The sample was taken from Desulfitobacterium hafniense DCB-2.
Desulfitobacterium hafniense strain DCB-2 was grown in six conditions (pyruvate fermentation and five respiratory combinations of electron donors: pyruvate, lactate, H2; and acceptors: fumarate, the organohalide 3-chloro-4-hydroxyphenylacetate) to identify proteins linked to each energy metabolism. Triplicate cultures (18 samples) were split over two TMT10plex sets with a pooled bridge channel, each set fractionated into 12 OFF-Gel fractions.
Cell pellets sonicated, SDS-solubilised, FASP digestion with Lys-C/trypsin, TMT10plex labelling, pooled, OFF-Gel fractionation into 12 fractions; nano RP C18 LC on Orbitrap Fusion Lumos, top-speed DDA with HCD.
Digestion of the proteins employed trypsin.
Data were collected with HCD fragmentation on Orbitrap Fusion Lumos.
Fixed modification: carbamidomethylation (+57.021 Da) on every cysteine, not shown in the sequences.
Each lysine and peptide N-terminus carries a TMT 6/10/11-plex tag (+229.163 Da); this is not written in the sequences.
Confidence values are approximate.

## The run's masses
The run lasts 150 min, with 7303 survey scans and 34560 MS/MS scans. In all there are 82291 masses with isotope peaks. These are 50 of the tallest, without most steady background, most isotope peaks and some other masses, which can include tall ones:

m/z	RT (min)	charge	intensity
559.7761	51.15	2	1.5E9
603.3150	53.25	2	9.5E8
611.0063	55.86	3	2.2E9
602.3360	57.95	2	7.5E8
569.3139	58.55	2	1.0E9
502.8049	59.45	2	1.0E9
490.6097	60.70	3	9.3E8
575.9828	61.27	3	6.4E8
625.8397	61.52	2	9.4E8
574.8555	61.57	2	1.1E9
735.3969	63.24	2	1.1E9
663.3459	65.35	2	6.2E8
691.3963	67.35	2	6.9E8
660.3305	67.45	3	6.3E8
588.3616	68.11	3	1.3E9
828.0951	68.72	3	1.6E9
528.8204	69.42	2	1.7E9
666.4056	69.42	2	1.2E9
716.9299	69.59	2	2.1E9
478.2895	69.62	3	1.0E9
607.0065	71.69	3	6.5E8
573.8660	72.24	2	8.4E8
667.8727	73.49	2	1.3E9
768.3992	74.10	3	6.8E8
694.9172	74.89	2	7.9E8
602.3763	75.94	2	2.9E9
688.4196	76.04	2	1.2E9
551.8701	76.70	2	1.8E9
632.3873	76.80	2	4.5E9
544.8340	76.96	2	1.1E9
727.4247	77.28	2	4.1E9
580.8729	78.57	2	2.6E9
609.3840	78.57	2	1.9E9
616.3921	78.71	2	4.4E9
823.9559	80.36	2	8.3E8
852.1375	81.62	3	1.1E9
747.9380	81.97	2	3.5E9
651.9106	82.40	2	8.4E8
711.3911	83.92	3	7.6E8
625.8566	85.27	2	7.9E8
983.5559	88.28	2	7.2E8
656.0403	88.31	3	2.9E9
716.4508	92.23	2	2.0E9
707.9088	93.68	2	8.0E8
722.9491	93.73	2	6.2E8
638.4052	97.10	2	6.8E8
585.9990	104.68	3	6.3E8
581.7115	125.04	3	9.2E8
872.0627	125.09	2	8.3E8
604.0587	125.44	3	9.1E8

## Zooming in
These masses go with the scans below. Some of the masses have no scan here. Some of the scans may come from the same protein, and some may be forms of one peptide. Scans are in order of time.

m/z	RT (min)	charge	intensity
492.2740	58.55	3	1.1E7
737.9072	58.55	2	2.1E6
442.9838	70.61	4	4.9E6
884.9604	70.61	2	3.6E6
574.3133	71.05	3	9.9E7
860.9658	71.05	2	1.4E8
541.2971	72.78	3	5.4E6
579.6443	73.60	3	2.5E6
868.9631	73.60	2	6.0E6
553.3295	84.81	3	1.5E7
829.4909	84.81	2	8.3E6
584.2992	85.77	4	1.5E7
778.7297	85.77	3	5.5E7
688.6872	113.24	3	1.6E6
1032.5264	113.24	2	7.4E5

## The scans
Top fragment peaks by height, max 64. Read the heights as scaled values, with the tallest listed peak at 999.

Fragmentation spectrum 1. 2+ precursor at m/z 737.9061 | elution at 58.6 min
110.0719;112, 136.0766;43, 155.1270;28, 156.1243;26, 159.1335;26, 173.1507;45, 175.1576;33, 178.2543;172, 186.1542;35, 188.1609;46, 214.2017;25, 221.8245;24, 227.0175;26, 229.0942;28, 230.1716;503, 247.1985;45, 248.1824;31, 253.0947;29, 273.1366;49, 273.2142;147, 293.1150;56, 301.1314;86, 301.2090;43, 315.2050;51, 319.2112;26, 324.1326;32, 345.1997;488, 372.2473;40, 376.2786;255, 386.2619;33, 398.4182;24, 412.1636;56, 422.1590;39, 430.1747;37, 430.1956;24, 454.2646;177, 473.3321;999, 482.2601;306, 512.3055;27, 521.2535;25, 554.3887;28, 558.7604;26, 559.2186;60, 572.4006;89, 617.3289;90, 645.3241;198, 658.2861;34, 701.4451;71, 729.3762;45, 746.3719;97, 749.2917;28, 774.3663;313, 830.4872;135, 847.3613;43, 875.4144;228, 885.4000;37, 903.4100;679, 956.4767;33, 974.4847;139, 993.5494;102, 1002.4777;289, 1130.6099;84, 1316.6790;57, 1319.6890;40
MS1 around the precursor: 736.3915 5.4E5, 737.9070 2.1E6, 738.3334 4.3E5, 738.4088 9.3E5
First choice: DHYEEVPK (prob. 0.99)
Fragment assignments:
mz,ion
110.0719,immonium H
136.0766,immonium Y
230.1716,whole tag
273.1366,internal-HY-CO
293.1150,internal-YE
301.1314,internal-HY
345.1997,b1
376.2786,y1
412.1636,internal-HYE-H2O
422.1590,internal-YEE
430.1747,internal-HYE
454.2646,a2
473.3321,y2
482.2601,b2
554.3887,y3-H2O
559.2186,internal-HYEE
572.4006,y3
617.3289,a3
645.3241,b3
701.4451,y4
746.3719,a4
774.3663,b4
830.4872,y5
875.4144,a5
885.4000,b5-H2O
903.4100,b5
974.4847,a6
993.5494,y6
1002.4777,b6
1130.6099,y7

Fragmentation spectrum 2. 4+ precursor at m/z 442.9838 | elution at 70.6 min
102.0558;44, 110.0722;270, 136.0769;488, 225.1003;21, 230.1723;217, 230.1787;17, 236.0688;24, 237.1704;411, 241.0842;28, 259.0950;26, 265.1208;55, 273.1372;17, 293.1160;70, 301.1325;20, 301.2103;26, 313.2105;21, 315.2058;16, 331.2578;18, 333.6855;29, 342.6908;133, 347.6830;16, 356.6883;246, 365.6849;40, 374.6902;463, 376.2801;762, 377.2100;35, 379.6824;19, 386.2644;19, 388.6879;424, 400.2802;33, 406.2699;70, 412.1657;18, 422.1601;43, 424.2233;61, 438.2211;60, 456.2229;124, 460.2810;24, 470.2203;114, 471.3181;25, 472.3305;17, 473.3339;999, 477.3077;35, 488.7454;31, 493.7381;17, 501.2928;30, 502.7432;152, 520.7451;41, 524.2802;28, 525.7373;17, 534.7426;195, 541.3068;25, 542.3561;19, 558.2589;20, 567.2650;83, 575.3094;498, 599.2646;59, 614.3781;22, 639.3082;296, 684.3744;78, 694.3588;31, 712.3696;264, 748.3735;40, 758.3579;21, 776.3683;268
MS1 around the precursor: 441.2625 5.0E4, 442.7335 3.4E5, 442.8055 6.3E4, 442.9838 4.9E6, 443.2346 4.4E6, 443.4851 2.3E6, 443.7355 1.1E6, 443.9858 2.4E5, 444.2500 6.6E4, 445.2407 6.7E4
Relative to scan 1, the neutral mass is about 294.11 Da heavier. The peaks in common include that scan's y1 and y2. Moved by the same mass: that scan's b1 to 639.3082 (b3 here), b2 to 776.3683 (b4 here).
First choice: M[Oxidation]FDHYEEVPK (prob. 0.99)
Fragment assignments:
mz,ion
102.0558,immonium E
110.0722,immonium H
136.0769,immonium Y
230.1723,whole tag
237.1704,y2++
241.0842,internal-EE-H2O
259.0950,internal-EE
265.1208,internal-YE-CO
273.1372,internal-HY-CO
293.1160,internal-YE
301.1325,internal-HY
376.2801,y1
377.2100,b1
379.6824,b4-H2O++
388.6879,b4++
422.1601,internal-YEE
460.2810,b2-CH4SO
470.2203,b5++
473.3339,y2
524.2802,b2
525.7373,b6-H2O++
534.7426,b6++
575.3094,b3-CH4SO
599.2646,b7++
639.3082,b3
712.3696,b4-CH4SO
748.3735,a4
758.3579,b4-H2O
776.3683,b4

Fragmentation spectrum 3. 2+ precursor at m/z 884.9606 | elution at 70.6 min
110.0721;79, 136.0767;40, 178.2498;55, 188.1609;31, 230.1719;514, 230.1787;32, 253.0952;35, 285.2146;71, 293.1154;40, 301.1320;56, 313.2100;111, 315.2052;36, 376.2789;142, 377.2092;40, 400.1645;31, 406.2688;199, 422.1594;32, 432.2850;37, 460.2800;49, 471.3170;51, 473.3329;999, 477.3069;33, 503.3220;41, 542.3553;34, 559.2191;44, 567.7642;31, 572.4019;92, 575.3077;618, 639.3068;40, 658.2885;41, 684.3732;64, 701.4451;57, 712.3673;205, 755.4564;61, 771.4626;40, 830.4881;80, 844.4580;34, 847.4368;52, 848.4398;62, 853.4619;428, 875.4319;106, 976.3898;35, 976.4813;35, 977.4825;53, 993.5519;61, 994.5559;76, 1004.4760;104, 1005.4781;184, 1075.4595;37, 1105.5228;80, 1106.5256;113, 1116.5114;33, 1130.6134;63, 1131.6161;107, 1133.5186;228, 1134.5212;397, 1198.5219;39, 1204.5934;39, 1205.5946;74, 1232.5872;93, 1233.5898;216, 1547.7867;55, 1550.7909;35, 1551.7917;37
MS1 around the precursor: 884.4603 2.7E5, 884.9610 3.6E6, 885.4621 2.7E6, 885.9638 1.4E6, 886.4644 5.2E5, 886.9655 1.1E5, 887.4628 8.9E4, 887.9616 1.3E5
The same neutral mass as scan 2, in a different charge state and at about the same time. The peaks in common include that scan's b1, b3, y1 and y2.
First choice: M[Oxidation]FDHYEEVPK (prob. 0.99)
Fragment assignments:
mz,ion
110.0721,immonium H
136.0767,immonium Y
230.1719,whole tag
376.2789,y1
377.2092,b1
400.1645,internal-FDH
422.1594,internal-YEE
460.2800,b2-CH4SO
473.3329,y2
559.2191,internal-HYEE
572.4019,y3
575.3077,b3-CH4SO
639.3068,b3
701.4451,y4
712.3673,b4-CH4SO
830.4881,y5
875.4319,b5-CH4SO
993.5519,y6
994.5559,y6 M+1
1004.4760,b6-CH4SO
1130.6134,y7
1133.5186,b7-CH4SO
1232.5872,b8-CH4SO

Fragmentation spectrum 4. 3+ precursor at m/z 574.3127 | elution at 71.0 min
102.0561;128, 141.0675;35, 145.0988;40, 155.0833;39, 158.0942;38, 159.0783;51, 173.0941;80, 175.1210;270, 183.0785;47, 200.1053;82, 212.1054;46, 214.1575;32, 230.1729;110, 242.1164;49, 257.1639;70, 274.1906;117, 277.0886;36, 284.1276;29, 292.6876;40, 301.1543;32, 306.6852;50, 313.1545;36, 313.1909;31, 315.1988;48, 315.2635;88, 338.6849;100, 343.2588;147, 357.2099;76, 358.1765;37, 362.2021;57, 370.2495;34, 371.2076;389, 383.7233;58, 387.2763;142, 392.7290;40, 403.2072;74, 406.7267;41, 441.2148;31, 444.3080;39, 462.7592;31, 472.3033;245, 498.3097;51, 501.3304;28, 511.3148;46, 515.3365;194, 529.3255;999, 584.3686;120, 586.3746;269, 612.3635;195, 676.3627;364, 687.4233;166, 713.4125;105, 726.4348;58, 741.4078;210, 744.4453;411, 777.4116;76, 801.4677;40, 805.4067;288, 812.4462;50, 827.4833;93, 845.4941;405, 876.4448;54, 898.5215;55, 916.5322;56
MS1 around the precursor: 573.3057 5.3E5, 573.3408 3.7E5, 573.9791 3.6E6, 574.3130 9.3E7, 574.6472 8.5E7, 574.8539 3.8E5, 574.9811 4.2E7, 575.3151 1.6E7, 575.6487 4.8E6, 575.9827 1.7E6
First choice: IEGM[Oxidation]EATGTAQIVR (prob. 0.99)
Fragment assignments:
mz,ion
102.0561,immonium E
141.0675,internal-TG-H2O
145.0988,internal-AT-CO
155.0833,internal-AT-H2O
158.0942,y1-NH3
159.0783,internal-TG
173.0941,internal-AT
175.1210,y1
200.1053,internal-AQ
230.1729,whole tag
257.1639,y2-NH3
274.1906,y2
277.0886,internal-M[Oxidation]E
301.1543,internal-TAQ
313.1909,internal-AQI
315.2635,a1
343.2588,b1
358.1765,internal-GTAQ
370.2495,y3-NH3
387.2763,y3
444.3080,a2
472.3033,b2
498.3097,y4-NH3
501.3304,a3
511.3148,b3-H2O
515.3365,y4
529.3255,b3
586.3746,y5
612.3635,b4-CH4SO
676.3627,b4
687.4233,y6
726.4348,y7-H2O
741.4078,b5-CH4SO
744.4453,y7
777.4116,a5
805.4067,b5
812.4462,b6-CH4SO
827.4833,y8-H2O
845.4941,y8
876.4448,b6
898.5215,y9-H2O
916.5322,y9

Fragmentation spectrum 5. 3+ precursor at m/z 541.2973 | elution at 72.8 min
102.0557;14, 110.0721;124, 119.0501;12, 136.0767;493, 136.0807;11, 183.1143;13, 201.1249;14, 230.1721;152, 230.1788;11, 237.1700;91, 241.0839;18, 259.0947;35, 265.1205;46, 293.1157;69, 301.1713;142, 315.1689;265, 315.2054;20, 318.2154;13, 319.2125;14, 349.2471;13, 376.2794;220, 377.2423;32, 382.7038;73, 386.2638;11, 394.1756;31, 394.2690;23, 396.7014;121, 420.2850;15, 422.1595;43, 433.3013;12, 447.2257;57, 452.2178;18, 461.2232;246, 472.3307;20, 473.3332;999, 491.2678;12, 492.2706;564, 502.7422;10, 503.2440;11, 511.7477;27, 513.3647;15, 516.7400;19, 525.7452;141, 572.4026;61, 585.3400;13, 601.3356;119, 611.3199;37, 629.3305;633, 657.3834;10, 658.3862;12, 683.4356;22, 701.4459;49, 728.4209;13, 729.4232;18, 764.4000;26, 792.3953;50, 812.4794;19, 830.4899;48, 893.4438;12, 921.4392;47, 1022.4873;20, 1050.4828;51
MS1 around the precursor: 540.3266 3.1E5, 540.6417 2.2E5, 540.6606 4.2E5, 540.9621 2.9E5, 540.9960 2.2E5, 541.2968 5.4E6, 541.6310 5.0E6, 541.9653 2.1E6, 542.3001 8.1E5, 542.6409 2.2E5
Relative to scan 1, the neutral mass is about 147.07 Da heavier. The peaks in common include that scan's y1, y2, y3, y4 and y5. Moved by the same mass: that scan's b1 to 492.2706 (b2 here), b2 to 629.3305 (b3 here), b3 to 792.3953 (b4 here), b4 to 921.4392 (b5 here), b5 to 1050.4828 (b6 here).
First choice: FDHYEEVPK (prob. 0.99)
Fragment assignments:
mz,ion
102.0557,immonium E
110.0721,immonium H
136.0767,immonium Y
230.1721,whole tag
237.1700,y2++
241.0839,internal-EE-H2O
259.0947,internal-EE
265.1205,internal-YE-CO
293.1157,internal-YE
315.1689,b3++
349.2471,a1
376.2794,y1
377.2423,b1
396.7014,b4++
422.1595,internal-YEE
452.2178,b5-H2O++
461.2232,b5++
473.3332,y2
492.2706,b2
516.7400,b6-H2O++
525.7452,b6++
572.4026,y3
601.3356,a3
611.3199,b3-H2O
629.3305,b3
683.4356,y4-H2O
701.4459,y4
764.4000,a4
792.3953,b4
812.4794,y5-H2O
830.4899,y5
893.4438,a5
921.4392,b5
1022.4873,a6
1050.4828,b6

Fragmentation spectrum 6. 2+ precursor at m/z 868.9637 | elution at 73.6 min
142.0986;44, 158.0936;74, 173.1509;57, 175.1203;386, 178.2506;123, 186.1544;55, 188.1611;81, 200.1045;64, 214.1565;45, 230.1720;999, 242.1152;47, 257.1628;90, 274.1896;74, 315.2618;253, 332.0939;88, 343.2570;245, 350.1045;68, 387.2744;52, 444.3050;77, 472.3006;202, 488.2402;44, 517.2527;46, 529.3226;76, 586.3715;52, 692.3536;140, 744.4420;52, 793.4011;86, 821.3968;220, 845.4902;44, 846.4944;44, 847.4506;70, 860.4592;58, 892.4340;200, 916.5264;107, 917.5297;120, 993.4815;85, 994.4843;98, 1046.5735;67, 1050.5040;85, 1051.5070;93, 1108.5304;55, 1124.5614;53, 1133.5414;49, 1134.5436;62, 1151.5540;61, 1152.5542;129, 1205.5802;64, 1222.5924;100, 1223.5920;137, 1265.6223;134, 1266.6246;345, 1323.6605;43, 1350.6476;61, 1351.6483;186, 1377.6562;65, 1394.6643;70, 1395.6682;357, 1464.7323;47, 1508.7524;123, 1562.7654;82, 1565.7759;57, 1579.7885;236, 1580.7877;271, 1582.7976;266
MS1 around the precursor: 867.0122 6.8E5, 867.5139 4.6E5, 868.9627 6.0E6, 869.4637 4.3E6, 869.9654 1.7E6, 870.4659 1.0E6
Against scan 4, the neutral mass is about 16.00 Da heavier. Recurring here: that scan's b3, y1, y2, y3, y5, y7, y8 and y9. Moved by the same mass: that scan's b4 to 692.3536, b5 to 821.3968, b6 to 892.4340.
First choice: IEGM[Dioxidation]EATGTAQIVR (prob. 0.90)
Fragment assignments:
mz,ion
158.0936,y1-NH3
175.1203,y1
200.1045,internal-AQ
230.1720,whole tag
257.1628,y2-NH3
274.1896,y2
315.2618,a1
332.0939,internal-EGM[Dioxidation]-H2O
343.2570,b1
350.1045,internal-EGM[Dioxidation]
387.2744,y3
444.3050,a2
472.3006,b2
529.3226,b3
586.3715,y5
692.3536,b4
744.4420,y7
793.4011,a5
821.3968,b5
845.4902,y8
846.4944,y8 M+1
892.4340,b6
916.5264,y9
917.5297,y9 M+1
993.4815,b7
994.4843,b7 M+1
1050.5040,b8
1051.5070,b8 M+1
1133.5414,b9-H2O
1134.5436,b9-H2O M+1
1151.5540,b9
1222.5924,b10
1223.5920,b10 M+1
1265.6223,y12
1350.6476,b11
1394.6643,y13

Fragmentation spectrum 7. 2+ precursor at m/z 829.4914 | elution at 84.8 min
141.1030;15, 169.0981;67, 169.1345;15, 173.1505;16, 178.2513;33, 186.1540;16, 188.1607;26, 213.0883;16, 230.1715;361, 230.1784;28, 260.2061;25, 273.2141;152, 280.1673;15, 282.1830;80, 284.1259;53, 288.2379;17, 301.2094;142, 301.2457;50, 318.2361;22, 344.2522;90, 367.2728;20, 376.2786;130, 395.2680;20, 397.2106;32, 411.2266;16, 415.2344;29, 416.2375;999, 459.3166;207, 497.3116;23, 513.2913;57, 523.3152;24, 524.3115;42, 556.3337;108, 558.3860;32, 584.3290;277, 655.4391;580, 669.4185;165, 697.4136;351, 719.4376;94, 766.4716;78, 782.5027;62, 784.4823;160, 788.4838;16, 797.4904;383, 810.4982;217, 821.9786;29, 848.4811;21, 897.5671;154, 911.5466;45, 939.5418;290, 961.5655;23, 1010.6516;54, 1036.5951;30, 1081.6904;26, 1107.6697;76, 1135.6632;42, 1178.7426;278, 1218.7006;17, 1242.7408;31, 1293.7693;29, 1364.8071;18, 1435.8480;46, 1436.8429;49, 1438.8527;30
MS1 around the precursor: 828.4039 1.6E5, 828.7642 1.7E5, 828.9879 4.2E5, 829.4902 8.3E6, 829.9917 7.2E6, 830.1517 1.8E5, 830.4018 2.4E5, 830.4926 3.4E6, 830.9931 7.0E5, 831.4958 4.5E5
First choice: ADPAIIEPVM[Oxidation]K (prob. 0.99)
Fragment assignments:
mz,ion
141.1030,internal-PA-CO
169.0981,internal-PA
213.0883,internal-DP
230.1715,whole tag
273.2141,a1
282.1830,internal-PAI
284.1259,internal-DPA
301.2094,b1
376.2786,y1
395.2680,internal-PAII
397.2106,internal-DPAI
416.2375,b2
459.3166,y2-CH4SO
513.2913,b3
523.3152,y2
524.3115,internal-PAIIE
556.3337,a4
558.3860,y3-CH4SO
584.3290,b4
655.4391,y4-CH4SO
669.4185,a5
697.4136,b5
719.4376,y4
782.5027,a6
784.4823,y5-CH4SO
797.4904,precursor-CH4SO++
810.4982,b6
848.4811,y5
897.5671,y6-CH4SO
911.5466,a7
939.5418,b7
961.5655,y6
1010.6516,y7-CH4SO
1036.5951,b8
1081.6904,y8-CH4SO
1107.6697,a9
1135.6632,b9
1178.7426,y9-CH4SO
1218.7006,b10-CH4SO
1242.7408,y9
1293.7693,y10-CH4SO

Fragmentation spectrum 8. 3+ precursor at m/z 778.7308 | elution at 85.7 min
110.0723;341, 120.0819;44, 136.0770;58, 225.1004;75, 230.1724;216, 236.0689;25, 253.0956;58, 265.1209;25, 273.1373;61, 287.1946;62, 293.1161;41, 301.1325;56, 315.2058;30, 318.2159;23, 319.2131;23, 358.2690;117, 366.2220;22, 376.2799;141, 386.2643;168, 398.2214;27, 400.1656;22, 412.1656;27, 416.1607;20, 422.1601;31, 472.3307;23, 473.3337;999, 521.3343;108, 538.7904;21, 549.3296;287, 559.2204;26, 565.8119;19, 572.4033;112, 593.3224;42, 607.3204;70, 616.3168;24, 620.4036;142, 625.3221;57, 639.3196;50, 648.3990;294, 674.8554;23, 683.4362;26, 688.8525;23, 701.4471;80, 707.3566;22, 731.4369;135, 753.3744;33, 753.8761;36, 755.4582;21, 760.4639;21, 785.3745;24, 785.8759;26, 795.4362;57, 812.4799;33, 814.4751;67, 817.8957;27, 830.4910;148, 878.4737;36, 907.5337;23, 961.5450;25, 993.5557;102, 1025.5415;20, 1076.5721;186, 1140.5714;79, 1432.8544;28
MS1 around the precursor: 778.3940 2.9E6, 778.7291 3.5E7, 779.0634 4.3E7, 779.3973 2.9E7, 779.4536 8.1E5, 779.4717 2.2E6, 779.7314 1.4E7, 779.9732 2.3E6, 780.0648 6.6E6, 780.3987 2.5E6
Against scan 3, this peptide measures about 565.26 Da heavier. Recurring here: that scan's y1, y2, y3, y4, y5 and y6.
First choice: GVYVM[Oxidation]M[Oxidation]FDHYEEVPK (prob. 0.99)
Fragment assignments:
mz,ion
110.0723,immonium H
120.0819,immonium F
136.0770,immonium Y
225.1004,internal-DH-CO
230.1724,whole tag
253.0956,internal-DH
265.1209,internal-YE-CO
273.1373,internal-HY-CO
287.1946,b1
293.1161,internal-YE
301.1325,internal-HY
358.2690,a2
376.2799,y1
386.2643,b2
400.1656,internal-FDH
416.1607,internal-DHY
422.1601,internal-YEE
473.3337,y2
521.3343,a3
549.3296,b3
559.2204,internal-HYEE
565.8119,y7++
572.4033,y3
620.4036,a4
648.3990,b4
683.4362,y4-H2O
701.4471,y4
731.4369,b5-CH4SO
795.4362,b5
812.4799,y5-H2O
830.4910,y5
878.4737,b6-CH4SO
993.5557,y6
1025.5415,b7-CH4SO
1140.5714,b8-CH4SO

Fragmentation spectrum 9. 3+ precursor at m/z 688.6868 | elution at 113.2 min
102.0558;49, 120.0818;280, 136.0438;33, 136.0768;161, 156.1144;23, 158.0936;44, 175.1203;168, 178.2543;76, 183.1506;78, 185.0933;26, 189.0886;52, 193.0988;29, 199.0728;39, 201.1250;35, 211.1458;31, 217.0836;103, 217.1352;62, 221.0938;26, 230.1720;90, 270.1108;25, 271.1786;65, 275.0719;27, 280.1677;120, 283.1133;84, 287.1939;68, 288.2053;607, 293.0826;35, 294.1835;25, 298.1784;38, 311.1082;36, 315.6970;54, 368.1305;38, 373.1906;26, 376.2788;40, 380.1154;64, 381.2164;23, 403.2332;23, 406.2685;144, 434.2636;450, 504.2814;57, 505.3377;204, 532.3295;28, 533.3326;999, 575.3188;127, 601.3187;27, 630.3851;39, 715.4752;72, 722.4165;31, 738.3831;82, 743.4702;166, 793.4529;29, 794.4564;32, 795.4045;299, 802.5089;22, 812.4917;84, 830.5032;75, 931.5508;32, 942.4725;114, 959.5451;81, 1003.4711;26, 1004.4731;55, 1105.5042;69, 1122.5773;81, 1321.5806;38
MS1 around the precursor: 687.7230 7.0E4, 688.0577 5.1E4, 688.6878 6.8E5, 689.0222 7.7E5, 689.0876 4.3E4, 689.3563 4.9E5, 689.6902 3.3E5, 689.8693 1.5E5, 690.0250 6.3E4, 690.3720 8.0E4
First choice: GFVPLSEM[Dioxidation]FGYATDLR (prob. 0.90)
Fragment assignments:
mz,ion
102.0558,immonium E
120.0818,immonium F
136.0768,immonium Y
158.0936,y1-NH3
175.1203,y1
183.1506,internal-PL-CO
189.0886,internal-SE-CO
193.0988,internal-GY-CO
199.0728,internal-SE-H2O
201.1250,internal-LS
211.1458,internal-PL
217.0836,internal-SE
221.0938,internal-GY
230.1720,whole tag
271.1786,y2-NH3
275.0719,internal-EM[Dioxidation]-H2O
280.1677,internal-PLS-H2O
283.1133,internal-M[Dioxidation]F-CO
287.1939,b1
288.2053,y2
293.0826,internal-EM[Dioxidation]
298.1784,internal-PLS
311.1082,internal-M[Dioxidation]F
368.1305,internal-M[Dioxidation]FG
380.1154,internal-SEM[Dioxidation]
403.2332,y3
406.2685,a2
434.2636,b2
504.2814,y4
505.3377,a3
533.3326,b3
575.3188,y5
630.3851,b4
715.4752,a5
738.3831,y6
743.4702,b5
795.4045,y7
802.5089,a6
812.4917,b6-H2O
830.5032,b6
931.5508,a7
942.4725,y8
959.5451,b7
1105.5042,y9
1122.5773,b8
1321.5806,y11

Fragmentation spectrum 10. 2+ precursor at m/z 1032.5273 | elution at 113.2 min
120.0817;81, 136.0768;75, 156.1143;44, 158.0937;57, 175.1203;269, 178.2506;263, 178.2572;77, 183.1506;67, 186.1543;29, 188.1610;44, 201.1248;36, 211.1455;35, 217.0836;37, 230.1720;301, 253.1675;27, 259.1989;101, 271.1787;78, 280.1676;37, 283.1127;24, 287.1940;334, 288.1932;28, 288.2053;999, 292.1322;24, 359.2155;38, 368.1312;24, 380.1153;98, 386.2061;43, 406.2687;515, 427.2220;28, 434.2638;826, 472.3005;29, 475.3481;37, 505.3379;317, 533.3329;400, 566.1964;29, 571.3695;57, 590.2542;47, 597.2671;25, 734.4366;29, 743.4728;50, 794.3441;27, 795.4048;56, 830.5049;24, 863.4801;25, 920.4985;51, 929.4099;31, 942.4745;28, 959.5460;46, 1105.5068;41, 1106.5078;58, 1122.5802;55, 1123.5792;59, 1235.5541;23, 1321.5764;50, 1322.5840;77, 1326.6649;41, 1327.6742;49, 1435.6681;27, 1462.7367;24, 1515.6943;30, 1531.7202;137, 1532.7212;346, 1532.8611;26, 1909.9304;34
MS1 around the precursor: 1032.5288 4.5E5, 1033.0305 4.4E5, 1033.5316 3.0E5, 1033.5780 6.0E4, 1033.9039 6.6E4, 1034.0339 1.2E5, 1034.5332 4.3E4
Same neutral mass as scan 9, at another charge and at about the same time. Shared peaks include scan 9's b7, b8, y1, y2, y7, y8, y9 and y11.
First choice: GFVPLSEM[Dioxidation]FGYATDLR (prob. 0.90)
Fragment assignments:
mz,ion
120.0817,immonium F
136.0768,immonium Y
158.0937,y1-NH3
175.1203,y1
183.1506,internal-PL-CO
201.1248,internal-LS
211.1455,internal-PL
217.0836,internal-SE
230.1720,whole tag
259.1989,a1
271.1787,y2-NH3
287.1940,b1
288.2053,y2
292.1322,internal-GYA
368.1312,internal-M[Dioxidation]FG
380.1153,internal-SEM[Dioxidation]
386.2061,y3-NH3
406.2687,a2
427.2220,internal-PLSE
434.2638,b2
505.3379,a3
533.3329,b3
590.2542,internal-PLSEM[Dioxidation]
743.4728,b5
795.4048,y7
830.5049,b6
942.4745,y8
959.5460,b7
1105.5068,y9
1122.5802,b8
1123.5792,b8 M+1
1321.5764,y11
1322.5840,y11 M+1
1326.6649,b10
1327.6742,b10 M+1
1531.7202,y13

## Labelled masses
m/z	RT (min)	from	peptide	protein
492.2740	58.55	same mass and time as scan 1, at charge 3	DHYEEVPK	fusA
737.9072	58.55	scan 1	DHYEEVPK	fusA
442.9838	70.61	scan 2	M[Oxidation]FDHYEEVPK	fusA
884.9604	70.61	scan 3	M[Oxidation]FDHYEEVPK	fusA
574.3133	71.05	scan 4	IEGM[Oxidation]EATGTAQIVR	fusA
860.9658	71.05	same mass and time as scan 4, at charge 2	IEGM[Oxidation]EATGTAQIVR	fusA
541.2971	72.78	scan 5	FDHYEEVPK	fusA
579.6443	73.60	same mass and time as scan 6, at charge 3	IEGM[Dioxidation]EATGTAQIVR	fusA
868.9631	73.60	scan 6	IEGM[Dioxidation]EATGTAQIVR	fusA
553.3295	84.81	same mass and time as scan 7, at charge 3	ADPAIIEPVM[Oxidation]K	fusA
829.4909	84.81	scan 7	ADPAIIEPVM[Oxidation]K	fusA
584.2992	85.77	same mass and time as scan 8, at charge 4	GVYVM[Oxidation]M[Oxidation]FDHYEEVPK	fusA
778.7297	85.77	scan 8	GVYVM[Oxidation]M[Oxidation]FDHYEEVPK	fusA
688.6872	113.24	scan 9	GFVPLSEM[Dioxidation]FGYATDLR	fusA
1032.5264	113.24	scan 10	GFVPLSEM[Dioxidation]FGYATDLR	fusA

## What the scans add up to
- Scans 1, 2, 3, 4, 5, 6, 7, 8, 9 and 10: 7 peptides of Elongation factor G (fusA, B8G1W3). These scans cover residues 595-605, 629-658 and 665-679 of its 692 residues.